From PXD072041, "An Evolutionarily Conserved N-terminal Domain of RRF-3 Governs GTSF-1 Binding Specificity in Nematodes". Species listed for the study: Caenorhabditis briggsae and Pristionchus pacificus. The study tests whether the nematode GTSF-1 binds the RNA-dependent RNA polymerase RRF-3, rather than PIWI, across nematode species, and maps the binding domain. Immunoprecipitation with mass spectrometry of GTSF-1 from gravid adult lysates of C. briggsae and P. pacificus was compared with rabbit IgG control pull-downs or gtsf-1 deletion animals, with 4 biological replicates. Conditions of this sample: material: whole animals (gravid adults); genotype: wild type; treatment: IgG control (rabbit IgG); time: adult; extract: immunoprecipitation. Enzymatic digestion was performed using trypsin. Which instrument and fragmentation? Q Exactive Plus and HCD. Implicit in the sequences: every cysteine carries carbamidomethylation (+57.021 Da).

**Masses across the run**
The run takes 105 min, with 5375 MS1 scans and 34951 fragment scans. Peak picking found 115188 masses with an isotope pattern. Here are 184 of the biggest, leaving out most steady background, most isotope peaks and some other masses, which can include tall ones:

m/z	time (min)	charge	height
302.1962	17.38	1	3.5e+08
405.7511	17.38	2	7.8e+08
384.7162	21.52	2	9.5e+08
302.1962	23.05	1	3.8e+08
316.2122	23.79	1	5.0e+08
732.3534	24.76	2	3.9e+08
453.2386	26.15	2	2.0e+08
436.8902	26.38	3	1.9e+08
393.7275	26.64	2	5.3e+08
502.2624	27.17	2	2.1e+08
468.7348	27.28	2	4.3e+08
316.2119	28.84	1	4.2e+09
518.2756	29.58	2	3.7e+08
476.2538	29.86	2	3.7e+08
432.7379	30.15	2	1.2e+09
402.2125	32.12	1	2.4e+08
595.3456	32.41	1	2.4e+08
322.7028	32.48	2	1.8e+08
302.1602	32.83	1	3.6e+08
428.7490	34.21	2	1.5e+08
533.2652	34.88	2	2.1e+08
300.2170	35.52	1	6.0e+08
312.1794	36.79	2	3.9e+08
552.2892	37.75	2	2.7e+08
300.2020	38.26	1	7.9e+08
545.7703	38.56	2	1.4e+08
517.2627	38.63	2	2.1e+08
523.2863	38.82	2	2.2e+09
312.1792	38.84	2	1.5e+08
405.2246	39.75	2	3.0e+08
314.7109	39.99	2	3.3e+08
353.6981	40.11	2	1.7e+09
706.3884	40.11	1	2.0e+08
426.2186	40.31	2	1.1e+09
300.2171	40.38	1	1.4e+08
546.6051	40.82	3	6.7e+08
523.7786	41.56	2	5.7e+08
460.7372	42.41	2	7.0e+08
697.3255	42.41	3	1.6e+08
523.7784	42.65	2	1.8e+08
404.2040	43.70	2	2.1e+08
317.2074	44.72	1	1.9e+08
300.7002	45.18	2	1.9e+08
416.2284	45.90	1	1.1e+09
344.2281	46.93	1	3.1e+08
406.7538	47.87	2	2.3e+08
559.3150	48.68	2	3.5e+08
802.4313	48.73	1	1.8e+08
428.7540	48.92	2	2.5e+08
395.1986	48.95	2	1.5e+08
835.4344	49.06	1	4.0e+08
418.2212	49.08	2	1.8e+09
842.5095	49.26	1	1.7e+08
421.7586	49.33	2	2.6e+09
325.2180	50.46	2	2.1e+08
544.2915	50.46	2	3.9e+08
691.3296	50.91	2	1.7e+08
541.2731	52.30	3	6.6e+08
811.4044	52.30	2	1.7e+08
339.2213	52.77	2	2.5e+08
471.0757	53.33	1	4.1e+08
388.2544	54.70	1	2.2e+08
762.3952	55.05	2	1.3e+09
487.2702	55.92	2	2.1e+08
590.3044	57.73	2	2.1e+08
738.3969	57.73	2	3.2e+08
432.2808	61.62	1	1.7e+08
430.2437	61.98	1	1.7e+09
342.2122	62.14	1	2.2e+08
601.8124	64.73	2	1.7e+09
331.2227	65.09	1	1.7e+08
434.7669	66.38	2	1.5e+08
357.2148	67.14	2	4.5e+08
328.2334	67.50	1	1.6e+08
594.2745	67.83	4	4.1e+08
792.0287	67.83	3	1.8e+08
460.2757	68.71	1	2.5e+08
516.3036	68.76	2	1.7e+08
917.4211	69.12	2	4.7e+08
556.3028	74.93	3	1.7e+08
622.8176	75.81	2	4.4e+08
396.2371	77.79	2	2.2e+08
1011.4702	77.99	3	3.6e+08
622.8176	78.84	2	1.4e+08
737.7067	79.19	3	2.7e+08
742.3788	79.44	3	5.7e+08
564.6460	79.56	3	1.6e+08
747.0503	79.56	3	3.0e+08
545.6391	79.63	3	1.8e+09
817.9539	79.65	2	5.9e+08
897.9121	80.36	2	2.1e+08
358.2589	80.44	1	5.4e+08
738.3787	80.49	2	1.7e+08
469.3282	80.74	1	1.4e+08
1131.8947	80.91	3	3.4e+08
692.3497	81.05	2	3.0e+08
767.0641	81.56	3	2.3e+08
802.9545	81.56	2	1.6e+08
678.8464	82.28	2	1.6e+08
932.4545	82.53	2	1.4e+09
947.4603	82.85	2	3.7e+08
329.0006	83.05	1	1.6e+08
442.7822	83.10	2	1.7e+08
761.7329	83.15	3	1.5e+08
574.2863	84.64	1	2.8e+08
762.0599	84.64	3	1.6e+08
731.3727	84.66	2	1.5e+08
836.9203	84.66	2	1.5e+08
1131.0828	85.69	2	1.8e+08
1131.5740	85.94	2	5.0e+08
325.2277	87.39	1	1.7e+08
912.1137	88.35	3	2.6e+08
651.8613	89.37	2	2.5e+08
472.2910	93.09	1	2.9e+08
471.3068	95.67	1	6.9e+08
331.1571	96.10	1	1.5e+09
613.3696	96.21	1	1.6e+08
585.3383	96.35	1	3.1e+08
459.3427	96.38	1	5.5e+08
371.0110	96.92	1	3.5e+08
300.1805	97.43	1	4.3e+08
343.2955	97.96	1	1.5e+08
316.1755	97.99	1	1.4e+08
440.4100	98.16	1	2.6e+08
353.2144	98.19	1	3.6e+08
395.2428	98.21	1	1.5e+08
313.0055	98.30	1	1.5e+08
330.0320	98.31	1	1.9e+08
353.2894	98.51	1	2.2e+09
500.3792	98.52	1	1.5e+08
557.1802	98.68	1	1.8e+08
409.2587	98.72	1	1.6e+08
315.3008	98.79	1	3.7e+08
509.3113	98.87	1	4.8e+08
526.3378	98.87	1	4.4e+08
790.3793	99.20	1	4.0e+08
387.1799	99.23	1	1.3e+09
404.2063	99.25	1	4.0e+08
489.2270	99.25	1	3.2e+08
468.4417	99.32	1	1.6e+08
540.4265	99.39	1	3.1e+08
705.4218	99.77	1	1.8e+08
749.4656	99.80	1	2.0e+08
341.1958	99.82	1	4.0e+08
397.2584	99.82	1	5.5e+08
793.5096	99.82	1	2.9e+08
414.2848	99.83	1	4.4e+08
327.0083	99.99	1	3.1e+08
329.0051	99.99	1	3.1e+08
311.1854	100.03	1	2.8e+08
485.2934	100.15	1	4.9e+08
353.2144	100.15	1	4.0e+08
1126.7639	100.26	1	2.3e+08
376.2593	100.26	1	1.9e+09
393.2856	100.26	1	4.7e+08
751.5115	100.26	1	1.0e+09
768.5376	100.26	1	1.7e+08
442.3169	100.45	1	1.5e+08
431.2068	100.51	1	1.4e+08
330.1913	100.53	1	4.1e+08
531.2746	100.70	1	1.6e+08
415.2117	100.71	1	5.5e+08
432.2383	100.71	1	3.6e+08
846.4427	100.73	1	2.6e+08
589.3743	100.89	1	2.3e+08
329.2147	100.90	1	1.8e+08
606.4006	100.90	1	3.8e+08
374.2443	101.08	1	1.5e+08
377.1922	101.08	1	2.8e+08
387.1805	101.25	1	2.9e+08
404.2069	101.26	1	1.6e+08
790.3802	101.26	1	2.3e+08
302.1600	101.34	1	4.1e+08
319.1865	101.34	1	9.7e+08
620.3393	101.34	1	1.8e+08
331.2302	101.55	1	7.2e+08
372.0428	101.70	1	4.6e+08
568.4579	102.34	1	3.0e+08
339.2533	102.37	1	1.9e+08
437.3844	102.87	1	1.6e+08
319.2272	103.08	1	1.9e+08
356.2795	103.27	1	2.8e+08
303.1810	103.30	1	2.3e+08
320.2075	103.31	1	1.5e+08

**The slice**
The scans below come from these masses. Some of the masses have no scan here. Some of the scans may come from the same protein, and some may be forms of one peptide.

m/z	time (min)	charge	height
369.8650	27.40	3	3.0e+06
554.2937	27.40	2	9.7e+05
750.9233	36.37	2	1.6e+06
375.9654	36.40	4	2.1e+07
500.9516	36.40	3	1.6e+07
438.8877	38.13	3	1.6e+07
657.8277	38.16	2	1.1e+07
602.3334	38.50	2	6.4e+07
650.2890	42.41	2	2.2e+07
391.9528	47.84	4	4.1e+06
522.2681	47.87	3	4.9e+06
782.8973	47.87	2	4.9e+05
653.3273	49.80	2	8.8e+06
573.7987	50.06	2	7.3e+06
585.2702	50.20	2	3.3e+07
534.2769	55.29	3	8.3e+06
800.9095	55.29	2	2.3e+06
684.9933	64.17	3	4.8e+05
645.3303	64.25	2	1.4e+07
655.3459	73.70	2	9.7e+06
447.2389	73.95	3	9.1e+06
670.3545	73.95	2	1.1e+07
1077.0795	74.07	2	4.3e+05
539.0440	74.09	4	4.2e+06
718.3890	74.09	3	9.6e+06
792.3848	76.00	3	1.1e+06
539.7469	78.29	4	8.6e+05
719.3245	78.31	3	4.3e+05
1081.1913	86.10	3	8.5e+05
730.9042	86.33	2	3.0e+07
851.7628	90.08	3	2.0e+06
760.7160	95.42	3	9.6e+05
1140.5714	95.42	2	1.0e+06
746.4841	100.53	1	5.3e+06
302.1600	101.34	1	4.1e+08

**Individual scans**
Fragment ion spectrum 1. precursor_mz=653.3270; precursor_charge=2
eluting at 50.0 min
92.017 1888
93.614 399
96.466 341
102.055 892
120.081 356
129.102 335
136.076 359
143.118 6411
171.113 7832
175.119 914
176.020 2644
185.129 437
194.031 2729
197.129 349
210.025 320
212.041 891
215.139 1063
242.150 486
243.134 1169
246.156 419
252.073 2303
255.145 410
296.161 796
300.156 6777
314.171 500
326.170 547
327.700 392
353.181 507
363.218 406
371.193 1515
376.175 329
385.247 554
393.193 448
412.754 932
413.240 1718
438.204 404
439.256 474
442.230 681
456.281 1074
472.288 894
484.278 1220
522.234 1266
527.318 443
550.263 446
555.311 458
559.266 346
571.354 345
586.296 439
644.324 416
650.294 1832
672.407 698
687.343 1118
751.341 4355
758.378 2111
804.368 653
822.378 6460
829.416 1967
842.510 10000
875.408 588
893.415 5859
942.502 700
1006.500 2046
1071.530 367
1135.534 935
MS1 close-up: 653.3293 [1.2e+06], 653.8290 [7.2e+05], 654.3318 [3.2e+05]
Identified fragments: b2+ 171.113, b3+ 300.156, y7+ 822.378, a2+ 143.118, y8+ 893.415, y6+ 751.341, y7-CH4SO+ 758.378, y9+ 1006.500, y8-CH4SO+ 829.416, y5+ 650.294, b4+ 413.240, y4+ 522.234, b5+ 484.278, int IE 243.134, y6-CH4SO+ 687.343, a5+ 456.281, int IE-CO 215.139, y10+ 1135.534, y1+ 175.119, E immonium 102.055, int ELA-H2O 296.161, y9-CH4SO+ 942.502, y7-H2O+ 804.368, y8-H2O+ 875.408, a4+ 385.247, int ELA 314.171, b6+ 555.311, y3+ 393.193, a6+ 527.318, y5-CH4SO+ 586.296, int LA 185.129, y2+ 246.156, p-H2O++ 644.324, y8-H2O++ 438.204, y10-H2O++ 559.266, y6++ 376.175
Sequences that fit:
1) GIELAATQEM(ox)AR	99%

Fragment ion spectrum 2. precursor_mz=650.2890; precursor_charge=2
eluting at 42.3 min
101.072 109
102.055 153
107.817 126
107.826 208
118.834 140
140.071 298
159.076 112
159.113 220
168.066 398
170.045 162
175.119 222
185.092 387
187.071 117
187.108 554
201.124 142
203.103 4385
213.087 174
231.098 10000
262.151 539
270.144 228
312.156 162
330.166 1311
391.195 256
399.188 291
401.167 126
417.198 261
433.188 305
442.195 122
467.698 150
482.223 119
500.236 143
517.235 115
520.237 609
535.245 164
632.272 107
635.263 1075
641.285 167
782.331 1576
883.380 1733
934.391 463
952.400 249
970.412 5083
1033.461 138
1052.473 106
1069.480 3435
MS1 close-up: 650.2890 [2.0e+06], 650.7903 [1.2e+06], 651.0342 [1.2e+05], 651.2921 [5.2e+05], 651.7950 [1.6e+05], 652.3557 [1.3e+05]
Identified fragments: b2+ 231.098, y8+ 970.412, a2+ 203.103, y9+ 1069.480, y7+ 883.380, y6+ 782.331, b3+ 330.166, y5+ 635.263, y4+ 520.237, int VS 187.108, y2+ 262.151, y7-H2O++ 433.188, b4-H2O+ 399.188, b4+ 417.198, y3+ 391.195, y8-H2O+ 952.400, y1+ 175.119, int VS-CO 159.113, b2-H2O+ 213.087, p-H2O++ 641.285, y9++ 535.245, b3-H2O+ 312.156, E immonium 102.055, b5-H2O+ 500.236, y7++ 442.195
Sequences that fit:
1) TEVSTFDEESR	99%

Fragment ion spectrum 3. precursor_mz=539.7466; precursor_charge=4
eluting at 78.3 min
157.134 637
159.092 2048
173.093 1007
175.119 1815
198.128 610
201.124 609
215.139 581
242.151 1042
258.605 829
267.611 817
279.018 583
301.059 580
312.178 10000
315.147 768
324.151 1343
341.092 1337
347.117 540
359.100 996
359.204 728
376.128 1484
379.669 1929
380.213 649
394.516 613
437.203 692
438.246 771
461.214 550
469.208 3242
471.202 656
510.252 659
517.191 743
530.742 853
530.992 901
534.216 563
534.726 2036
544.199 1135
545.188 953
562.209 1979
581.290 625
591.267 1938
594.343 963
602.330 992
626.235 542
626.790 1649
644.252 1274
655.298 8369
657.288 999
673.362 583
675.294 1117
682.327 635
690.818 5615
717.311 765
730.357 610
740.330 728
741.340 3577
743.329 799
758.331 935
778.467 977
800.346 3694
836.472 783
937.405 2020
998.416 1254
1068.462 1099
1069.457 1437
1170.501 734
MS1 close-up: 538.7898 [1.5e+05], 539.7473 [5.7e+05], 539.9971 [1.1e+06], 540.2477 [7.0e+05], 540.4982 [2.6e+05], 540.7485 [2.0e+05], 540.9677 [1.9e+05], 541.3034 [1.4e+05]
Identified fragments: y2+ 312.178, y12++ 655.298, y13++ 690.818, y7+ 800.346, y14++ 741.340, y8++ 469.208, W immonium 159.092, y9++ 534.726, y8+ 937.405, b4+ 562.209, y10++ 591.267, y1+ 175.119, y11++ 626.790, b3+ 376.128, y5+ 644.252, b4-H2O+ 544.199, b5+ 675.294, int GAL 242.151, int TA 173.093, b5-H2O+ 657.288, b3-NH3+ 359.100, b4-NH3+ 545.188, b6-H2O+ 758.331, y6+ 743.329, y12+++ 437.203, y10+++ 394.516, int LT 215.139, a4+ 534.216, int CW 347.117
Sequences that fit:
1) QSCWLTAGALMHGVCGDHR	99%

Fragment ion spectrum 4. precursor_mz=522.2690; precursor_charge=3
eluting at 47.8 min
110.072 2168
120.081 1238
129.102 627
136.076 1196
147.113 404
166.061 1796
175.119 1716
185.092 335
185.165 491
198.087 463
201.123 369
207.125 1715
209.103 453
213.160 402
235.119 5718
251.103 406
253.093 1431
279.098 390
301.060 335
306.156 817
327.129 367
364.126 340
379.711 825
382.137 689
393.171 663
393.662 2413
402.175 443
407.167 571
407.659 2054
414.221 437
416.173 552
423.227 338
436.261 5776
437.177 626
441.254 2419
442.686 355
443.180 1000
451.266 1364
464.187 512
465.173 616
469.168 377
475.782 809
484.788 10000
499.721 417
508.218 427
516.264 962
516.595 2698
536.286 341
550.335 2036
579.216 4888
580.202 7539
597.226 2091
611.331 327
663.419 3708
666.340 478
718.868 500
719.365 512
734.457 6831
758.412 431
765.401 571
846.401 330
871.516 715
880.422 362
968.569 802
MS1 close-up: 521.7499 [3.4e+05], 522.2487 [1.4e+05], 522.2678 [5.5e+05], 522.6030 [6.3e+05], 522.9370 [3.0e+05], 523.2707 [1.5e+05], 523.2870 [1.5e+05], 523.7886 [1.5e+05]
Identified fragments: y8++ 484.788, b5-NH3+ 580.202, y6+ 734.457, y7++ 436.261, int PH 235.119, b5-H2O+ 579.216, y5+ 663.419, p-NH3+++ 516.595, H immonium 110.072, b5+ 597.226, b7-NH3++ 407.659, y4+ 550.335, y1+ 175.119, int PH-CO 207.125, int HD 253.093, y3+ 451.266, Y immonium 136.076, b8-NH3++ 443.180, p-H2O+++ 516.264, int PHA 306.156, y8+ 968.569, y7+ 871.516, int EHD 382.137, b4-NH3+ 465.173, b7-H2O++ 407.167, b7++ 416.173, y12++ iso1 719.365, b4-H2O+ 464.187, y12++ 718.868, int LV-CO 185.165, b2-H2O+ 198.087, int HA 209.103, b9-NH3++ 499.721, int LV 213.160, int SEHD 469.168, b3-H2O+ 327.129, b8-H2O++ 442.686, int EHD-H2O 364.126
Sequences that fit:
1) QSEHDPHALVYIR	99%

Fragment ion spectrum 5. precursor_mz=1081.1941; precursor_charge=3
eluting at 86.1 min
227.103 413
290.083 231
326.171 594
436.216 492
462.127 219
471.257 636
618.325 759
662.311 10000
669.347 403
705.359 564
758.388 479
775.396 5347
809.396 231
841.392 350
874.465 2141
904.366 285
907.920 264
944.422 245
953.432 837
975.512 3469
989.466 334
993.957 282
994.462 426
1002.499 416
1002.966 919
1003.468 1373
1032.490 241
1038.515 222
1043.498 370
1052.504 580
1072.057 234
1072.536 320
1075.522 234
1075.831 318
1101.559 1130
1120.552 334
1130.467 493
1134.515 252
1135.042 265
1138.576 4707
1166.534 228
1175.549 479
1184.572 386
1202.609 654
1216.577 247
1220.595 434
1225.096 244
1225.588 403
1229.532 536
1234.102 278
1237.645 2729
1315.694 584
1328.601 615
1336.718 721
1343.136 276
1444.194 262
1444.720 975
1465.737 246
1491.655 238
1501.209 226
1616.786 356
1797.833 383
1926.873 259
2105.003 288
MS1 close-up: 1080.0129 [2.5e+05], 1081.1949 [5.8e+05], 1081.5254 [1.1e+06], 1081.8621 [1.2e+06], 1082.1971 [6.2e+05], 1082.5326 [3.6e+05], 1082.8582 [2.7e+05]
Identified fragments: y6+ 662.311, y7+ 775.396, y10+ 1138.576, y9+ 975.512, y11+ 1237.645, y8+ 874.465, b18++ iso1 1003.468, b10+ 1101.559, b18++ 1002.966, b17++ 953.432, b5+ 618.325, y12+ 1336.718, b11+ 1202.609, b4+ 471.257, int PEV 326.171, b12+ 1315.694, b19++ 1052.504, b6+ 705.359, y4+ 436.216, b7-H2O+ 758.388, b21-H2O++ 1175.549, b18-NH3++ 994.462, b9+ 1002.499, int PE 227.103, int PEVTLE 669.347, b22-NH3++ 1225.588, y16+ 1797.833, b19-H2O++ 1043.498, b15+ 1616.786, y20++ 1120.552, b18-H2O++ 993.957, b22++ 1234.102, y17+ 1926.873, b17-H2O++ 944.422, b22-H2O++ 1225.096, p-NH3+++ 1075.522, int CE 290.083, int EGDC 462.127
Sequences that fit:
1) KENVFSAPEVTLEGDCEVVYTVLPESSSR	99%

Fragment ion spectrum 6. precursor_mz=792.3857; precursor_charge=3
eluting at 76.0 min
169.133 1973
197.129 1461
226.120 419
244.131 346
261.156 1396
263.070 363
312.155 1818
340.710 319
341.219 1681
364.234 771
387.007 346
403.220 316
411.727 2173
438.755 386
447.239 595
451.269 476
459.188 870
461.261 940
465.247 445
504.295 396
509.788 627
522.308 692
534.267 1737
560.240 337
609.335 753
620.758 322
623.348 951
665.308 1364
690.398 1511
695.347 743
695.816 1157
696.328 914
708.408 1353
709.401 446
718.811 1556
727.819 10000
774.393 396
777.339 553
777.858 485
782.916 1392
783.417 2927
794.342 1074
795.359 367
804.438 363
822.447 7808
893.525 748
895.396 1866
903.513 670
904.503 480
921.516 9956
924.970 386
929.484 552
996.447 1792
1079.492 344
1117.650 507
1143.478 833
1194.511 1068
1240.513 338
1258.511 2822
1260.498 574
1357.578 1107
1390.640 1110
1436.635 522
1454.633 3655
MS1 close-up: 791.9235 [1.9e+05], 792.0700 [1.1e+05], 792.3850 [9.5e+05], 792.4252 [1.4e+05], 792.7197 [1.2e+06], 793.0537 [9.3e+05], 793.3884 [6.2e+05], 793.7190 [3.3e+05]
Identified fragments: y12++ 727.819, b9+ 921.516, b8+ 822.447, y12+ 1454.633, y10+ 1258.511, b8++ 411.727, int VP-CO 169.133, y7+ 895.396, int PVD 312.155, y8+ 996.447, y4+ 534.267, y12-H2O++ 718.811, b7-H2O+ 690.398, int VP 197.129, y2+ 261.156, y5+ 665.308, b7+ 708.408, y12-CH4SO++ 695.816, y12-CH4SO+ 1390.640, y11+ 1357.578, y6+ 794.342, y10-CH4SO+ 1194.511, b9++ 461.261, int PVDM(ox) 459.188, y9+ 1143.478, b3+ 364.234, b6+ 609.335, a9+ 893.525, b5+ 522.308, b9-H2O+ 903.513, b10++ 509.788, y3+ 447.239, y12-H2O+ 1436.635, b11+ 1117.650, b4+ 451.269, b5-H2O+ 504.295, b8-H2O+ 804.438, int DM(ox) 263.070, y2-NH3+ 244.131, y10-H2O+ 1240.513, int PVDM(ox)T 560.240, y10-H2O++ 620.758, b8-NH3++ 403.220
Sequences that fit:
1) LLHSASVNVPVDM(ox)TTEMSWNK	99%

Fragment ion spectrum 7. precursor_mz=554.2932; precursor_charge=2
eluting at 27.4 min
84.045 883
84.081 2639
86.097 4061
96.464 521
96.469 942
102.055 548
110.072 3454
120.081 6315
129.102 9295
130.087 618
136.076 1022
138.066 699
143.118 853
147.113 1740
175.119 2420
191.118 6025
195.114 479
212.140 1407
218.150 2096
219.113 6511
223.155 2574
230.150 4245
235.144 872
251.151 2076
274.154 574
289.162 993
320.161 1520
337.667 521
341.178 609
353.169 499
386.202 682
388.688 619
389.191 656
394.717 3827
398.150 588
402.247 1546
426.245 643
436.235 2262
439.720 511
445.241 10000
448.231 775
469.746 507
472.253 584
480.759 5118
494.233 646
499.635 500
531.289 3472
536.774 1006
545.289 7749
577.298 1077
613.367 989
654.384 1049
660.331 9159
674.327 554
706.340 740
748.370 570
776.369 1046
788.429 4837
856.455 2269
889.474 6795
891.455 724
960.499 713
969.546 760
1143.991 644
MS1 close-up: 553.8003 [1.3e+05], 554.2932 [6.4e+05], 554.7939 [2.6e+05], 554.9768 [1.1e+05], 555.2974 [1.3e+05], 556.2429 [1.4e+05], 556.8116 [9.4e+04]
Identified fragments: y7++ 445.241, y5+ 660.331, p-H2O++ 545.289, y7+ 889.474, b2+ 219.113, F immonium 120.081, a2+ 191.118, y8++ 480.759, y6+ 788.429, int TK 230.150, L/I immonium 86.097, y6++ 394.717, y4+ 531.289, K-NH3 immonium 84.081, y1+ 175.119, y7-H2O++ 436.235, y3+ 402.247, b3+ 320.161, int TK-H2O 212.140, b5+ 577.298, y2+ 289.162, E-H2O immonium 84.045, b6+ 706.340, y6-NH3++ 386.202, E immonium 102.055
Sequences that fit:
1) FATKEEINR	99%

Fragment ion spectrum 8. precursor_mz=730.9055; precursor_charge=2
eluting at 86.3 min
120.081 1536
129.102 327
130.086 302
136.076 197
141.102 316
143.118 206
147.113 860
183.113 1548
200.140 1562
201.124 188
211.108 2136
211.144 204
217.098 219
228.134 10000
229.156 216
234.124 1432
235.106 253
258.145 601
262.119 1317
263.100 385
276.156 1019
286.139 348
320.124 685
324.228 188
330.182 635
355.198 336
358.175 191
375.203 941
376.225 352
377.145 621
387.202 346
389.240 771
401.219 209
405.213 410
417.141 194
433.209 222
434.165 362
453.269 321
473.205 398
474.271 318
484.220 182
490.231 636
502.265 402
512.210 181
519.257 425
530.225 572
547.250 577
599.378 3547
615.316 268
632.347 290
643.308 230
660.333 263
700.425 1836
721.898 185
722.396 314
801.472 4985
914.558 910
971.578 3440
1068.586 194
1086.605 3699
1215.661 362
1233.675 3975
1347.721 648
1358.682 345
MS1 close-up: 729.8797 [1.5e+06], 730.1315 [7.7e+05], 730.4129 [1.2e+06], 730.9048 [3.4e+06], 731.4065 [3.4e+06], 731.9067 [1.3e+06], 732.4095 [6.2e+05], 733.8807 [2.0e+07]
Identified fragments: b2+ 228.134, y7+ 801.472, y11+ 1233.675, y10+ 1086.605, y5+ 599.378, y9+ 971.578, b2-NH3+ 211.108, y6+ 700.425, a2+ 200.140, F immonium 120.081, int NF-CO 234.124, int NF 262.119, y2+ 276.156, b3+ 375.203, y8+ 914.558, y1+ 147.113, y3+ 389.240, int FDG 320.124, y12+ 1347.721, b4+ 490.231, int NFD 377.145, y2-H2O+ 258.145, b5+ 547.250, b5-NH3+ 530.225, a5+ 519.257, b4-NH3+ 473.205, int NFDG 434.165, y11-H2O+ 1215.661, int DGL 286.139, y1-H2O+ 129.102, int PLLE 453.269, p-NH3++ 722.396, y1-NH3+ 130.086, b6+ 660.333, b6-NH3+ 643.308, int FDGL 433.209, int PL 211.144, y10-H2O+ 1068.586, b3-NH3+ 358.175, int PLL 324.228, p-H2O++ 721.898
Sequences that fit:
1) INFDGLTTPLLEK	99%

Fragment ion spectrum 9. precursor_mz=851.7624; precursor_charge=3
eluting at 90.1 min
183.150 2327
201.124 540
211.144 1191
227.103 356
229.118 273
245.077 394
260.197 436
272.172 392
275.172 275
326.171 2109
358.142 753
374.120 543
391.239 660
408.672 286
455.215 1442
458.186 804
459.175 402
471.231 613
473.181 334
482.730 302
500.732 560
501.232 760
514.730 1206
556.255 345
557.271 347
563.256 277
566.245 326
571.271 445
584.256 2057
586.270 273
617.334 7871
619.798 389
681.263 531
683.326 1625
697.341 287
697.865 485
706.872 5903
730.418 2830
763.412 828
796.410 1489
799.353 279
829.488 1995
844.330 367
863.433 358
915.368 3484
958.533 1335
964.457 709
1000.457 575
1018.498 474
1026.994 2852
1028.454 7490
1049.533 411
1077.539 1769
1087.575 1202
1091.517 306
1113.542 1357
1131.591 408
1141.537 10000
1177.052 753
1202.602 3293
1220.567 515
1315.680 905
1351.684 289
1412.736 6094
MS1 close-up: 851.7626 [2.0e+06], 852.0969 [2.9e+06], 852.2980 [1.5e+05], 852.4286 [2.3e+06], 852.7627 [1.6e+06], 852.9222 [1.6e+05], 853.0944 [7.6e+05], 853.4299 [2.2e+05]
Identified fragments: b9+ 1141.537, y5+ 617.334, b8+ 1028.454, y12+ 1412.736, y12++ 706.872, b7+ 915.368, y10+ 1202.602, y6+ 730.418, int LP-CO 183.150, int PID 326.171, int PIDEE 584.256, y7+ 829.488, b9-CH4SO+ 1077.539, int PIDEEV 683.326, int PIDE 455.215, a9+ 1113.542, y8+ 958.533, b8++ 514.730, y9+ 1087.575, int LP 211.144, y11+ 1315.680, y13++ 763.412, b7++ 458.186, int PEM 358.142, b8-CH4SO+ 964.457, y3+ 391.239, int IPEM 471.231, a8+ 1000.457, int DEE 374.120, int ID-CO 201.124, b5+ 681.263, b10-H2O+ 1220.567, y12-H2O++ 697.865, b9++ 571.271, y2+ 260.197, int DE 245.077, b10++ 619.798, b6+ 844.330, int PE 227.103, b4+ 566.245, b11+ 1351.684, int ID 229.118
Sequences that fit:
1) FRDM(ox)DYALLPIDEEVIPEMIK	99%

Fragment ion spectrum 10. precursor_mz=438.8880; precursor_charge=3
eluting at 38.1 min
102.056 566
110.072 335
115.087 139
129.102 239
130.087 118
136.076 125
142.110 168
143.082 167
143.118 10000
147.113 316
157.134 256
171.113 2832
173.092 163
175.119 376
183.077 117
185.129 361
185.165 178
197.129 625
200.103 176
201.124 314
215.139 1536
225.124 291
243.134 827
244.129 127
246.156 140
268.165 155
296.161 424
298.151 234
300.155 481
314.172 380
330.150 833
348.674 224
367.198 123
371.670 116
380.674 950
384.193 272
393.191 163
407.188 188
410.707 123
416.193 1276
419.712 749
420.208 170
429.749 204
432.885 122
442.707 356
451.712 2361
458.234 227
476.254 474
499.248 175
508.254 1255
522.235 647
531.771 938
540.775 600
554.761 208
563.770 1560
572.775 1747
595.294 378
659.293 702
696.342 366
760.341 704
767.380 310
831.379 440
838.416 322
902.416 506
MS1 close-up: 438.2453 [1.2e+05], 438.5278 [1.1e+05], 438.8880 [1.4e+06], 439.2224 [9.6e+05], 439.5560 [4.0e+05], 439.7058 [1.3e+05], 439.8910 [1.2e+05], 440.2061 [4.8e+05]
Identified fragments: a2+ 143.118, b2+ 171.113, y8++ 451.712, y10++ 572.775, y10-H2O++ 563.770, int IE-CO 215.139, y7++ 416.193, y9++ 508.254, y6++ 380.674, y5++ 330.150, int IE 243.134, y8-CH4SO++ 419.712, y6+ 760.341, y5+ 659.293, y4+ 522.235, y10-CH4SO++ 540.775, E immonium 102.056, y8+ 902.416, b3+ 300.155, y9-CH4SO++ 476.254, y7+ 831.379, int ELA-H2O 296.161, int ELA 314.172, y5-CH4SO+ 595.294, y1+ 175.119, y6-CH4SO+ 696.342, int LA 185.129, y8-H2O++ 442.707, H immonium 110.072, y8-CH4SO+ 838.416, y7-CH4SO+ 767.380, int IE-H2O 225.124, y7-CH4SO++ 384.193, int LA-CO 157.134, y5-CH4SO++ 298.151, y4-CH4SO+ 458.234, y6-CH4SO++ 348.674, y7-H2O++ 407.188, y9-H2O++ 499.248, int AA 143.082, int AT 173.092, y3+ 393.191, y2+ 246.156, int AA-CO 115.087, int AAT 244.129, p-H2O+++ 432.885, y6-H2O++ 371.670
Sequences that fit:
1) GIELAATHEM(ox)AR	99%

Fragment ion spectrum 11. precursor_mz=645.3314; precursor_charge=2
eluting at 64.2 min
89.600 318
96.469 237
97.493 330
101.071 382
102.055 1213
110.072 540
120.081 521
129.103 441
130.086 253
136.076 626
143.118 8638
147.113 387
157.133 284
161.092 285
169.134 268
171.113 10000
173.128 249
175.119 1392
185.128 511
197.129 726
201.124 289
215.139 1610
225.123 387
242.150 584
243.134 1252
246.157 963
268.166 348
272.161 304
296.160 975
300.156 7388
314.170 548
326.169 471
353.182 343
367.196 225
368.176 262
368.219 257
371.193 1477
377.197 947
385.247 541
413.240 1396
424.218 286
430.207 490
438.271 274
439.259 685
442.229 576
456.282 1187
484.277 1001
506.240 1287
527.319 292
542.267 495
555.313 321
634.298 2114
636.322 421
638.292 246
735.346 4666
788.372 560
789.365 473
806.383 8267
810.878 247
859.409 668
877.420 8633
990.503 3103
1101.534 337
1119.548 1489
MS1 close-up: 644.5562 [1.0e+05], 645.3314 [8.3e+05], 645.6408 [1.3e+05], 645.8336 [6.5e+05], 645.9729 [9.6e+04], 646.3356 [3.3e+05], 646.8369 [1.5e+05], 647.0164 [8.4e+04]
Compared with scan 1, the neutral mass is about 15.99 Da lighter. Recurring here: scan 1's b2+, b3+, b4+, b5+, b6+, y1+ and y2+. Shifted by that mass, divided by the ion's charge: scan 1's y3+ to 377.197, y4+ to 506.240, y5+ to 634.298, y6+ to 735.346, y6++ to 368.176.
Identified fragments: b2+ 171.113, a2+ 143.118, y8+ 877.420, y7+ 806.383, b3+ 300.156, y6+ 735.346, y9+ 990.503, y5+ 634.298, int IE-CO 215.139, y10+ 1119.548, b4+ 413.240, y1+ 175.119, y4+ 506.240, int IE 243.134, E immonium 102.055, a5+ 456.282, b5+ 484.277, int ELA-H2O 296.160, y2+ 246.157, y3+ 377.197, y8-H2O+ 859.409, y7-H2O+ 788.372, int ELA 314.170, a4+ 385.247, int LA 185.128, y8-H2O++ 430.207, p-H2O++ 636.322, int IE-H2O 225.123, Q immonium 101.071, y10-H2O+ 1101.534, b6+ 555.313, a3+ 272.161, a6+ 527.319, int LA-CO 157.133, y6++ 368.176
Sequences that fit:
1) GIELAATQEMAR	99%

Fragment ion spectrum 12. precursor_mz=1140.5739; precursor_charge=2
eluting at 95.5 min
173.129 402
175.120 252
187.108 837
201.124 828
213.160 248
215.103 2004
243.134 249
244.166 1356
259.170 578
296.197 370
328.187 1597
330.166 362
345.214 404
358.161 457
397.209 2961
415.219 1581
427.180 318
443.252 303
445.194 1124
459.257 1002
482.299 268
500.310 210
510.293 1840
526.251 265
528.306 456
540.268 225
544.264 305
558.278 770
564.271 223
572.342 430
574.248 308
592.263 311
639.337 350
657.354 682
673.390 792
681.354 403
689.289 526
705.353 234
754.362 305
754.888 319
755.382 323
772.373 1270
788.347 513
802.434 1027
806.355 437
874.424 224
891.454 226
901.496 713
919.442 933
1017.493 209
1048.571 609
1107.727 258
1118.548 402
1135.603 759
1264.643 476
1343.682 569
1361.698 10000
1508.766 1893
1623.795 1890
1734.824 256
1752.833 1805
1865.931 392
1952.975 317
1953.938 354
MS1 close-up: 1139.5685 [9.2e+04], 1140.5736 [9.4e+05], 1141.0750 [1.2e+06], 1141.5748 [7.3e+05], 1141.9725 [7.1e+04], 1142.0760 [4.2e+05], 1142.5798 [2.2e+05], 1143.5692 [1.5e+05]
Identified fragments: y12+ 1361.698, b4-H2O+ 397.209, b2+ 215.103, y13+ 1508.766, y14+ 1623.795, b5-H2O+ 510.293, y15+ 1752.833, b3+ 328.187, b4+ 415.219, y2+ 244.166, b7+ 772.373, int SLED 445.194, y7+ 802.434, y4+ 459.257, b8+ 919.442, a2+ 187.108, int LS 201.124, y6+ 673.390, y10+ 1135.603, y8+ 901.496, b6+ 657.354, y9+ 1048.571, y12-H2O+ 1343.682, y11+ 1264.643, int LED 358.161, b5+ 528.306, y5+ 572.342, y3+ 345.214, y12++ 681.354, int LS-CO 173.129, y16+ 1865.931, int SLE 330.166, b6-H2O+ 639.337, y13++ 754.888, b7-H2O+ 754.362, int LSLE 443.252, y15-H2O+ 1734.824, int LE 243.134, int VL 213.160, a8+ 891.454, a5+ 500.310
Sequences that fit:
1) DVLSLEDFPESFVETINTPK	99%

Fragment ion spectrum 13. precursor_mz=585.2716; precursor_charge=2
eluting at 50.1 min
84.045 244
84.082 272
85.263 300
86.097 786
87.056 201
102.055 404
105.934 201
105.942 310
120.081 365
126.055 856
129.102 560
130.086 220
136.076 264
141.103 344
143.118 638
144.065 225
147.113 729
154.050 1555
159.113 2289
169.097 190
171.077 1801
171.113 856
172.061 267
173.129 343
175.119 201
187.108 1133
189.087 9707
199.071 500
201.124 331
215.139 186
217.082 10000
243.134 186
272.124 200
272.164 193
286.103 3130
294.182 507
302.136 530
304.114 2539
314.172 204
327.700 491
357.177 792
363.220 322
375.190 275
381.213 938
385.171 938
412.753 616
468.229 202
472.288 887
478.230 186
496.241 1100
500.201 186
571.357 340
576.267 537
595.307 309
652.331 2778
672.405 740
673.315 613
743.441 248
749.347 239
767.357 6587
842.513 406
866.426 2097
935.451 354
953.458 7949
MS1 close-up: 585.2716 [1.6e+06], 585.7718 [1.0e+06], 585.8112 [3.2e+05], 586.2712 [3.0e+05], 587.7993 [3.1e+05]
Identified fragments: b2+ 217.082, a2+ 189.087, y9+ 953.458, y7+ 767.357, b3-H2O+ 286.103, y6+ 652.331, b3+ 304.114, int SV-CO 159.113, y8+ 866.426, int SV 187.108, y4+ 496.241, y3+ 381.213, b4-H2O+ 385.171, y1+ 147.113, y1-H2O+ 129.102, p-H2O++ 576.267, int SVD 302.136, y2+ 294.182, b2-H2O+ 199.071, E immonium 102.055, F immonium 120.081, y9-H2O+ 935.451, y5+ 595.307, K-NH3 immonium 84.082, E-H2O immonium 84.045, y7-H2O+ 749.347, y1-NH3+ 130.086, y9-H2O++ 468.229, int VDG 272.124, int SV-H2O 169.097, y4-H2O+ 478.230, b5-H2O+ 500.201
Sequences that fit:
1) SESVDGVDSFK	99%

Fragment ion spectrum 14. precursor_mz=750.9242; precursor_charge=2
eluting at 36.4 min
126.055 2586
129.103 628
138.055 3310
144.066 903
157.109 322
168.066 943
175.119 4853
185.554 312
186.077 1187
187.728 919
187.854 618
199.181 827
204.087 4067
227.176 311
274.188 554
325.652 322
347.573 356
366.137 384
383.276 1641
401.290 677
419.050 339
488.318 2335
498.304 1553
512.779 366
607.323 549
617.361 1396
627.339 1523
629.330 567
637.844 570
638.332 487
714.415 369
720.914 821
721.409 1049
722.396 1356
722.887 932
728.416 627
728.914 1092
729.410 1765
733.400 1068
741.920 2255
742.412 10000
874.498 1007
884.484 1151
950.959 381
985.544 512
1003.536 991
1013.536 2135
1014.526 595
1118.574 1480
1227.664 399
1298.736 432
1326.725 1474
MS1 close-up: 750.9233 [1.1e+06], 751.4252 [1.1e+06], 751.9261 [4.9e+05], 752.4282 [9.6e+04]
Identified fragments: p-NH3++ 742.412, y1+ 175.119, y4+ 488.318, p-H2O++ 741.920, b8+ 1013.536, b3+ 383.276, b4+ 498.304, b5+ 627.339, y9+ 1118.574, b11+ 1326.725, y5+ 617.361, b7+ 884.484, y7+ 874.498, y8+ 1003.536, a2+ 199.181, y10++ 637.844, y10-NH3++ 629.330, y2+ 274.188, y8-H2O+ 985.544, a11+ 1298.736, b10+ 1227.664, y1-H2O+ 157.109, b2+ 227.176
Sequences that fit:
1) IIRDEKEEITVR	99%

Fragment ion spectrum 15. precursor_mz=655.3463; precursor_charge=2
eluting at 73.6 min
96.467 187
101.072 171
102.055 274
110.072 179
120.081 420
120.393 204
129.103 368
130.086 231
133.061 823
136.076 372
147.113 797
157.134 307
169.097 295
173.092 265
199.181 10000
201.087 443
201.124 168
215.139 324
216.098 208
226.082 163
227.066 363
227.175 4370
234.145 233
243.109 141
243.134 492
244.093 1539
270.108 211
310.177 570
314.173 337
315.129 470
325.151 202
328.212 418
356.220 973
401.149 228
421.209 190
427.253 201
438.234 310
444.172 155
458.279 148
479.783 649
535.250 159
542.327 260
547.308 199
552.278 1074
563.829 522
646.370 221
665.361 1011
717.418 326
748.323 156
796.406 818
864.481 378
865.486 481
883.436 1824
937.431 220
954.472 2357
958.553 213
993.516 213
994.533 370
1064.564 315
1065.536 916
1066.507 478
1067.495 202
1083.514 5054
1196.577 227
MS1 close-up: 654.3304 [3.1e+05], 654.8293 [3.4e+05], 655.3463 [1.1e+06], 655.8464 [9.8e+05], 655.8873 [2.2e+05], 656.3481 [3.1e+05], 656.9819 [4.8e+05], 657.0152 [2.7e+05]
Identified fragments: a2+ 199.181, y9+ 1083.514, b2+ 227.175, y8+ 954.472, y7+ 883.436, y4+ 552.278, y5+ 665.361, b3+ 356.220, y6+ 796.406, y1+ 147.113, y2+ 310.177, int IE 243.134, int EA 201.087, Y immonium 136.076, y1-H2O+ 129.103, int IEA 314.173, int IE-CO 215.139, y3+ 438.234, E immonium 102.055, int EA-CO 173.092, y1-NH3+ 130.086, b4+ 427.253, y3-NH3+ 421.209, Q immonium 101.072, y4-NH3+ 535.250, int NQ 243.109
Sequences that fit:
1) LIEASMLNQYK	99%

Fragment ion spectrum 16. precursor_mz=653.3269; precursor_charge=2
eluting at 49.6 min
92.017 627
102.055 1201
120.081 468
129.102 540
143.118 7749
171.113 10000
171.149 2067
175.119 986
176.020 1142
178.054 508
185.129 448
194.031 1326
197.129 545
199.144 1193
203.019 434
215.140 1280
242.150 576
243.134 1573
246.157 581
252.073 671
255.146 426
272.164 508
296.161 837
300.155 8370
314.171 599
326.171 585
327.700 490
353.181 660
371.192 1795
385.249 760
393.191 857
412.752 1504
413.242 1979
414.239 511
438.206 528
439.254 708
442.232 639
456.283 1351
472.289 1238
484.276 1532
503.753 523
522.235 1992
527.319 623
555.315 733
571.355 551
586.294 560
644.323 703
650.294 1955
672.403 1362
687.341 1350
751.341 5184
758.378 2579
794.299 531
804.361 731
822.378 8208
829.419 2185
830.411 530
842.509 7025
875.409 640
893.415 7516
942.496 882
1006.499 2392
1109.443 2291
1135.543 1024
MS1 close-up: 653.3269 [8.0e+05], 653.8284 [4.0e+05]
Same precursor as scan 1 and at about the same time. The peaks in common include scan 1's y3+, y4+, y5+, y6+, y7+, y8+, y9+ and y10+.
Identified fragments: b2+ 171.113, b3+ 300.155, y7+ 822.378, a2+ 143.118, y8+ 893.415, y6+ 751.341, y7-CH4SO+ 758.378, y9+ 1006.499, y8-CH4SO+ 829.419, y4+ 522.235, b4+ 413.242, y5+ 650.294, int IE 243.134, b5+ 484.276, a5+ 456.283, y6-CH4SO+ 687.341, int IE-CO 215.140, E immonium 102.055, y10+ 1135.543, y1+ 175.119, y9-CH4SO+ 942.496, y3+ 393.191, int ELA-H2O 296.161, b6+ 555.315, y7-H2O+ 804.361, p-H2O++ 644.323, y8-H2O+ 875.409, a6+ 527.319, int ELA 314.171, y2+ 246.157, y5-CH4SO+ 586.294, y8-H2O++ 438.206, y9++ 503.753, a3+ 272.164, int LA 185.129
Sequences that fit:
1) GIELAATQEM(ox)AR	99%

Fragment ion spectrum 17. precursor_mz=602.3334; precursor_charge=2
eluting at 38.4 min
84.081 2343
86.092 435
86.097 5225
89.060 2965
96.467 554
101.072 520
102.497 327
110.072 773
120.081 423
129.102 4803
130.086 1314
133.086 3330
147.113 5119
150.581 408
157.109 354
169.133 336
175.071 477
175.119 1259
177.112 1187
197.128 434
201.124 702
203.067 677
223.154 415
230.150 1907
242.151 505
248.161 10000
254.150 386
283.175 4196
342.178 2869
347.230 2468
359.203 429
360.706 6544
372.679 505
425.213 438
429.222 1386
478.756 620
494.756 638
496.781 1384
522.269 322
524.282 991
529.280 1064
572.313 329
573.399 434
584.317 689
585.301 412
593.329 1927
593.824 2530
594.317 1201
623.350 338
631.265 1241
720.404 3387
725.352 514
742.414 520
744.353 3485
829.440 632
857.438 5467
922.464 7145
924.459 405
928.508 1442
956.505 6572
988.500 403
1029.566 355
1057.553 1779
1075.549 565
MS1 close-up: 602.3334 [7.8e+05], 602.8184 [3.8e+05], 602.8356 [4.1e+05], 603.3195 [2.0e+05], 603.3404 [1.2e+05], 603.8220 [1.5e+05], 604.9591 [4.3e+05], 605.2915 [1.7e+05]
Identified fragments: y2+ 248.161, b8+ 956.505, b7+ 857.438, L/I immonium 86.097, y1+ 147.113, y1-H2O+ 129.102, b6+ 744.353, p-NH3++ 593.824, y3+ 347.230, K-NH3 immonium 84.081, p-H2O++ 593.329, y2-H2O+ 230.150, b9+ 1057.553, a8+ 928.508, b7++ 429.222, y1-NH3+ 130.086, b5+ 631.265, b9++ 529.280, y9++ 524.282, int VT 201.124, a7+ 829.440, b8++ 478.756, b6++ 372.679, y5+ 573.399
Sequences that fit:
1) REESELLVTK	50%
2) REESEIIVTK	50%

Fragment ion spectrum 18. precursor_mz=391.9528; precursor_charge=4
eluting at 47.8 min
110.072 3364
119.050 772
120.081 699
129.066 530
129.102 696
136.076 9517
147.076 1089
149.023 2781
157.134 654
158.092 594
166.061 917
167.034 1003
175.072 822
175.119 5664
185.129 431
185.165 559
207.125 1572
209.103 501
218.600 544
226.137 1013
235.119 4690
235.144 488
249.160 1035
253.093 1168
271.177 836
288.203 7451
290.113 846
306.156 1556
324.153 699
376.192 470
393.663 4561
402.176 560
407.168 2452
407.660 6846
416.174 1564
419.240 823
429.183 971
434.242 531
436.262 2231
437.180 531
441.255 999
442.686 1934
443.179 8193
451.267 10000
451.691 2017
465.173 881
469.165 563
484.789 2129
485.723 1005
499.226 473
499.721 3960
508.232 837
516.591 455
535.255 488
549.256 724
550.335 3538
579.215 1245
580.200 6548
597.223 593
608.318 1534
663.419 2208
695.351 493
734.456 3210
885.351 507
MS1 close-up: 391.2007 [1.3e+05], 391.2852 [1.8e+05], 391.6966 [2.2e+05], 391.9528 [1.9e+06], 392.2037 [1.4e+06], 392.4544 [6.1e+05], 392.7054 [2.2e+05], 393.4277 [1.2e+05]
Same neutral mass as scan 4, at another charge and at about the same time. Recurring here: scan 4's b7++, y1+, y3+, y4+, y5+, y6+, y7++ and y8++.
Identified fragments: y3+ 451.267, Y immonium 136.076, b8-NH3++ 443.179, y2+ 288.203, b7-NH3++ 407.660, b5-NH3+ 580.200, y1+ 175.119, int PH 235.119, b9-NH3++ 499.721, y4+ 550.335, H immonium 110.072, y6+ 734.456, b7-H2O++ 407.168, y7++ 436.262, y5+ 663.419, y8++ 484.789, b8++ 451.691, b8-H2O++ 442.686, int PH-CO 207.125, b7++ 416.174, int PHA 306.156, b5-H2O+ 579.215, int HD 253.093, y3++ 226.137, b4-NH3+ 465.173, b5-H2O++ 290.113, b9++ 508.232, y2-NH3+ 271.177, int PHAL 419.240, b10-NH3++ 549.256, int AL-CO 157.134, y1-NH3+ 158.092, b5+ 597.223, int SEHD 469.165, y3-NH3+ 434.242, b8-NH3+ 885.351, int HA 209.103, b9-H2O++ 499.226, int AL 185.129
Sequences that fit:
1) QSEHDPHALVYIR	99%

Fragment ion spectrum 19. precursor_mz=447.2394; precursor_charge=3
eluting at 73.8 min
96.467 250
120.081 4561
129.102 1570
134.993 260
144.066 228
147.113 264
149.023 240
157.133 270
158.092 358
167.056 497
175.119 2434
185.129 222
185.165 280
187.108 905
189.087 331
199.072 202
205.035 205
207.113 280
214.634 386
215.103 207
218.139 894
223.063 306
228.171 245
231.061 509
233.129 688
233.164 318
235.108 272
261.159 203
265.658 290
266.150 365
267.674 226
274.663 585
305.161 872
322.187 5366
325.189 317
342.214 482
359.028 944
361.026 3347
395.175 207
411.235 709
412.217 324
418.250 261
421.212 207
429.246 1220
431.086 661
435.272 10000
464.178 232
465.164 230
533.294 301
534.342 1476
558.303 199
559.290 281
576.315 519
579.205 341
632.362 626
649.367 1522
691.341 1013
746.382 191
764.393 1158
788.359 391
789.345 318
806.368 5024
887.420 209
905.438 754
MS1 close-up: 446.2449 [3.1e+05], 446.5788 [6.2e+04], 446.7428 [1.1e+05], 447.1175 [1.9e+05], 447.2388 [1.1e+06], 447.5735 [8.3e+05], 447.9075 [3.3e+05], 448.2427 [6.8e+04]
Identified fragments: y3+ 435.272, y2+ 322.187, b7+ 806.368, F immonium 120.081, y1+ 175.119, y5+ 649.367, y4+ 534.342, b4+ 429.246, y6+ 764.393, b6+ 691.341, int DV-CO 187.108, y3++ 218.139, y2-NH3+ 305.161, b8+ 905.438, b4-H2O+ 411.235, b5+ 576.315, int DD 231.061, b3+ 342.214, b7-H2O+ 788.359, y1-NH3+ 158.092, b4-NH3+ 412.217, int IF-CO 233.164, b7-NH3+ 789.345, y5++ 325.189, b5-NH3+ 559.290, int SF-CO 207.113, int SF 235.108, y3-NH3+ 418.250, b2+ 228.171, int NSFD 464.178, int SFDD 465.164, y4++ 267.674, b8-H2O+ 887.420, b7-NH3++ 395.175, int DV 215.103, int IF 261.159, b5-H2O+ 558.303, y6-H2O+ 746.382
Sequences that fit:
1) KVNSFDDVIFR	99%

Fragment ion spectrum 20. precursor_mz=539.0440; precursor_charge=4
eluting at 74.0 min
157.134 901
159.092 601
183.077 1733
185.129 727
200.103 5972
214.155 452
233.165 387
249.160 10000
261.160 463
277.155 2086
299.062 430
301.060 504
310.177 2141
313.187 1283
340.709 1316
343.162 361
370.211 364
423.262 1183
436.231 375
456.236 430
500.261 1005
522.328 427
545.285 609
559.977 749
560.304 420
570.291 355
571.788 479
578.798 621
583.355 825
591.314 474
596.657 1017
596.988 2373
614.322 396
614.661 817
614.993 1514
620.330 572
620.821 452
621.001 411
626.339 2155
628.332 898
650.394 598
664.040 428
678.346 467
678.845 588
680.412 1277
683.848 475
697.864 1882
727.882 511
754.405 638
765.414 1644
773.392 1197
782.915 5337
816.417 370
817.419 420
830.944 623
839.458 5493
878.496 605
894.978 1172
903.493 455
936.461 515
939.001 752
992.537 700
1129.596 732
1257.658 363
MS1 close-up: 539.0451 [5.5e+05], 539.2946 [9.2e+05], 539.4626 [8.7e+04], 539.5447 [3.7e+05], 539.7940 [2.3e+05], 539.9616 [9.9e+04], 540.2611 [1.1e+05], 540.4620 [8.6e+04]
Identified fragments: a2+ 249.160, int AQ 200.103, y14++ 839.458, y13++ 782.915, y16+++ 626.339, y2+ 310.177, b2+ 277.155, y11++ 697.864, y6+ 765.414, int LAQ 313.187, y3+ 423.262, y15-NH3++ 894.978, int LA-CO 157.134, y16++ 939.001, y14+++ 559.977, y9+ 1129.596, int LA 185.129, y8+ 992.537, y12++ 754.405, y14-NH3++ 830.944, y7+ 878.496, y5+ 650.394, y10-H2O++ 620.330, y15++ 903.493, y10-NH3++ 620.821, y17+++ 664.040, y4+ 522.328, int GIHQ 436.231, b14++ 816.417, int AQIG 370.211, y10+ 1257.658, int NID 343.162
Sequences that fit:
1) YLAQIGIHQHNIDQVLYK	99%

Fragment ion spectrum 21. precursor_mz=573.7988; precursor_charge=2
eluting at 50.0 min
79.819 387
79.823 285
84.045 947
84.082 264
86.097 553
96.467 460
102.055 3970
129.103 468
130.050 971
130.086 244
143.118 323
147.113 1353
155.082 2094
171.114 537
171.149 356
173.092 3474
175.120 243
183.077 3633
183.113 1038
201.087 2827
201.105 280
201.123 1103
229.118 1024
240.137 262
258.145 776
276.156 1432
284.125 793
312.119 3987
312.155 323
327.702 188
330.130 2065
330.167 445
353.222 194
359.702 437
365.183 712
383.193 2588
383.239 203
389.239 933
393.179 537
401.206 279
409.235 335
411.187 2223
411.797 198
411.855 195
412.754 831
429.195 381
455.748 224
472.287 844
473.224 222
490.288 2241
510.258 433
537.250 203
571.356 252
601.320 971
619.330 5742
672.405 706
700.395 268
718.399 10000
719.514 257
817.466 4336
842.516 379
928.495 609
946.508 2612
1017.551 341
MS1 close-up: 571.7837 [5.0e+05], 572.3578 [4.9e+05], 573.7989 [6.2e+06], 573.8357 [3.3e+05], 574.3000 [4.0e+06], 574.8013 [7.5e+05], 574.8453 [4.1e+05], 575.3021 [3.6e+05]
Identified fragments: y6+ 718.399, y5+ 619.330, y7+ 817.466, b3-H2O+ 312.119, a1+ 102.055, b2-H2O+ 183.077, a2+ 173.092, b2+ 201.087, y8+ 946.508, y4+ 490.288, b4-H2O+ 411.187, b3+ 330.130, y2+ 276.156, y1+ 147.113, int EV-CO 201.123, int EV 229.118, y5-H2O+ 601.320, E-H2O immonium 84.045, y3+ 389.239, y2-H2O+ 258.145, y8-H2O+ 928.495, L/I immonium 86.097, y1-H2O+ 129.103, int VET 330.167, y6++ 359.702, b5-H2O+ 510.258, b4+ 429.195, y9+ 1017.551, y7++ 409.235, int VET-H2O 312.155, a4+ 401.206, K-NH3 immonium 84.082, y1-NH3+ 130.086, int ETIE 473.224
Sequences that fit:
1) EAEVVETIEK	99%

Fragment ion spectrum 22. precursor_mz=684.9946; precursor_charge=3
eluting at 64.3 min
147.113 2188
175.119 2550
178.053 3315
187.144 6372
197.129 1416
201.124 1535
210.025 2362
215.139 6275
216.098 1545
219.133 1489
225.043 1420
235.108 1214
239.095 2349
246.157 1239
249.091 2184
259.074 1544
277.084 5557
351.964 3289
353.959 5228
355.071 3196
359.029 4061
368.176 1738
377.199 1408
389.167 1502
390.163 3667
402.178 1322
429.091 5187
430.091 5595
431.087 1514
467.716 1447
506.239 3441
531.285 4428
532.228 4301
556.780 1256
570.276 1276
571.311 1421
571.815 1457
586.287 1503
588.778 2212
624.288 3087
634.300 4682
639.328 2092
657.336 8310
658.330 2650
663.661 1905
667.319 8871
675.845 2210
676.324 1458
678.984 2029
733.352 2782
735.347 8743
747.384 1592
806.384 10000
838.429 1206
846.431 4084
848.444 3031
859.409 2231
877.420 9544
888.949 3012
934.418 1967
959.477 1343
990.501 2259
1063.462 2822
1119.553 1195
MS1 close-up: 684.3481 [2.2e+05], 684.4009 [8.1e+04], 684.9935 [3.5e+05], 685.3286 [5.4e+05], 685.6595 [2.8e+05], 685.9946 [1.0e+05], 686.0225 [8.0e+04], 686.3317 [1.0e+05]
Against scan 11, this peptide measures about 763.31 Da heavier. The peaks in common include that scan's y4+, y5+, y6+, y6++, y7+, y8+, y9+ and y10+. Moved by the same mass: scan 11's b2+ to 934.418 (b8+ here), b3+ to 1063.462 (b9+ here).
Identified fragments: y7+ 806.384, y8+ 877.420, y6+ 735.347, b2+ 277.084, y5+ 634.300, b9++ 532.228, y4+ 506.239, b11++ 624.288, y16++ 888.949, b9+ 1063.462, y1+ 175.119, y9+ 990.501, y8-H2O+ 859.409, b10++ 588.778, a2+ 249.091, p-H2O+++ 678.984, b8+ 934.418, p-CH4SO+++ 663.661, y6++ 368.176, b2-H2O+ 259.074, b8++ 467.716, y3+ 377.199, y2+ 246.157, y15++ 838.429, y10+ 1119.553
Sequences that fit:
1) M(ox)ETEEKGIELAATQEMAR	99%

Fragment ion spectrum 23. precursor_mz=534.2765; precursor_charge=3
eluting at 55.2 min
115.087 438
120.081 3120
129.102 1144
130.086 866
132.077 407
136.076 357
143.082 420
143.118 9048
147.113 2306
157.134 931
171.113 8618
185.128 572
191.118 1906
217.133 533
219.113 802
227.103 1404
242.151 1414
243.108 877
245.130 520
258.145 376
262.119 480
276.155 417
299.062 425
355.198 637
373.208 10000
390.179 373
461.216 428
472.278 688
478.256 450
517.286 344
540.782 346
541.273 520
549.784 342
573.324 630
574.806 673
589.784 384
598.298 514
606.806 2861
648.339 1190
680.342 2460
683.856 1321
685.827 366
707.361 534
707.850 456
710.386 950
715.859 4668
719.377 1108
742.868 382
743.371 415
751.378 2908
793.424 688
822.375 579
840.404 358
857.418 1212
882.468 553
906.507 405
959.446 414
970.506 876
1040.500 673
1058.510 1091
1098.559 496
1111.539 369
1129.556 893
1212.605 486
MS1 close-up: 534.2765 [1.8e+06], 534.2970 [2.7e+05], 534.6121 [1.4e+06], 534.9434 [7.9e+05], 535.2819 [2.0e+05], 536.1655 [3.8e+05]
Identified fragments: y3+ 373.208, a2+ 143.118, b2+ 171.113, y12++ 715.859, F immonium 120.081, y13++ 751.378, y10++ 606.806, y11++ 680.342, y1+ 147.113, int AF-CO 191.118, b3+ 242.151, int PE 227.103, y12-CH4SO++ 683.856, y7+ 857.418, y11-CH4SO++ 648.339, y1-H2O+ 129.102, y13-CH4SO++ 719.377, y6+ 710.386, b10+ 1129.556, int NQ 243.108, y8+ 970.506, y1-NH3+ 130.086, int AF 219.113, y4+ 472.278, y7-CH4SO+ 793.424, y10-CH4SO++ 574.806, y3-H2O+ 355.198, y5+ 573.324, y9-NH3++ 541.273, y10-NH3++ 598.298, y9+ 1098.559, y10+ 1212.605, int FN 262.119, int AA-CO 115.087, int AFNQ 461.216, int AA 143.082, y2+ 276.155, y13-NH3++ iso1 743.371, y8-CH4SO+ 906.507, y13-NH3++ 742.868, y2-H2O+ 258.145, int FNQ 390.179, b10-H2O+ 1111.539, y9-H2O++ 540.782, y9++ 549.784
Sequences that fit:
1) VAAFNQIM(ox)HTVPEK	99%

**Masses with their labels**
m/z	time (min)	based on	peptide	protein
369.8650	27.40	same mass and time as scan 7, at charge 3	FATKEEINR	a variant or close relative of Vit-6 (A0A2A6BXK3)
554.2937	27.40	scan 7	FATKEEINR	a variant or close relative of Vit-6 (A0A2A6BXK3)
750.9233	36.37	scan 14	IIRDEKEEITVR	a variant or close relative of Vit-6 (A0A2A6BXK3)
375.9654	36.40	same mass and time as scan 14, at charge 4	IIRDEKEEITVR	a variant or close relative of Vit-6 (A0A2A6BXK3)
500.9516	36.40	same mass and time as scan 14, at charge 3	IIRDEKEEITVR	a variant or close relative of Vit-6 (A0A2A6BXK3)
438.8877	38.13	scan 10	GIELAATHEM(ox)AR	a variant or close relative of Vit-6 (A0A2A6BXK3)
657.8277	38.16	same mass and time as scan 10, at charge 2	GIELAATHEM(ox)AR	a variant or close relative of Vit-6 (A0A2A6BXK3)
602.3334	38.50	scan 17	REESELLVTK (I or L uncertain)	a variant or close relative of Vit-6 (A0A2A6BXK3)
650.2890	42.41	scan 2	TEVSTFDEESR	a variant or close relative of Vit-6 (A0A2A6BXK3)
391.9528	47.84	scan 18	QSEHDPHALVYIR	a variant or close relative of Vit-6 (A0A2A6BXK3)
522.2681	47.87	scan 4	QSEHDPHALVYIR	a variant or close relative of Vit-6 (A0A2A6BXK3)
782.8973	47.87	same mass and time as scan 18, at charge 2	QSEHDPHALVYIR	a variant or close relative of Vit-6 (A0A2A6BXK3)
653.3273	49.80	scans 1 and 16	GIELAATQEM(ox)AR	a variant or close relative of Vit-6 (A0A2A6BXK3)
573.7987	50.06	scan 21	EAEVVETIEK	a variant or close relative of Vit-6 (A0A2A6BXK3)
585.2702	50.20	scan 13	SESVDGVDSFK	a variant or close relative of Vit-6 (A0A2A6BXK3)
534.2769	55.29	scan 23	VAAFNQIM(ox)HTVPEK	a variant or close relative of Vit-6 (A0A2A6BXK3)
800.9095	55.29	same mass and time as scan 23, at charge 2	VAAFNQIM(ox)HTVPEK	a variant or close relative of Vit-6 (A0A2A6BXK3)
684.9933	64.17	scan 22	M(ox)ETEEKGIELAATQEMAR	a variant or close relative of Vit-6 (A0A2A6BXK3)
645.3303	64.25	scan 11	GIELAATQEMAR	a variant or close relative of Vit-6 (A0A2A6BXK3)
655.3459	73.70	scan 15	LIEASMLNQYK	a variant or close relative of Vit-6 (A0A2A6BXK3)
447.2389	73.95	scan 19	KVNSFDDVIFR	a variant or close relative of Vit-6 (A0A2A6BXK3)
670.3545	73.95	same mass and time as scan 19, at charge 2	KVNSFDDVIFR	a variant or close relative of Vit-6 (A0A2A6BXK3)
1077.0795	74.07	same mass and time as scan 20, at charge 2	YLAQIGIHQHNIDQVLYK	a variant or close relative of Vit-6 (A0A2A6BXK3)
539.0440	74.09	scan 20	YLAQIGIHQHNIDQVLYK	a variant or close relative of Vit-6 (A0A2A6BXK3)
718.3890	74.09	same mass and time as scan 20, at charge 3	YLAQIGIHQHNIDQVLYK	a variant or close relative of Vit-6 (A0A2A6BXK3)
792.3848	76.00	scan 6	LLHSASVNVPVDM(ox)TTEMSWNK	a variant or close relative of Vit-6 (A0A2A6BXK3)
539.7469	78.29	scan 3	QSCWLTAGALMHGVCGDHR	a variant or close relative of Vit-6 (A0A2A6BXK3)
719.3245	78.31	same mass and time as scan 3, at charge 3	QSCWLTAGALMHGVCGDHR	a variant or close relative of Vit-6 (A0A2A6BXK3)
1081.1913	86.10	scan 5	KENVFSAPEVTLEGDCEVVYTVLPESSSR	a variant or close relative of Vit-6 (A0A2A6BXK3)
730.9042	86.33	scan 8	INFDGLTTPLLEK	a variant or close relative of Vit-6 (A0A2A6BXK3)
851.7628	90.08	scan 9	FRDM(ox)DYALLPIDEEVIPEMIK	a variant or close relative of Vit-6 (A0A2A6BXK3)
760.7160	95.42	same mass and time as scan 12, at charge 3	DVLSLEDFPESFVETINTPK	a variant or close relative of Vit-6 (A0A2A6BXK3)
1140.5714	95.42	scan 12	DVLSLEDFPESFVETINTPK	a variant or close relative of Vit-6 (A0A2A6BXK3)
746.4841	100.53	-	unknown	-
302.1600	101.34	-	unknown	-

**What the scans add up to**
- Scans 1, 2, 3, 4, 5, 6, 7, 8, 9, 10, 11, 12, 13, 14, 15, 16, 17, 18, 19, 20, 21, 22 and 23: 20 peptides of Vit-6 (WBGene00278499, A0A2A6BXK3, Pristionchus pacificus) or of its close relatives.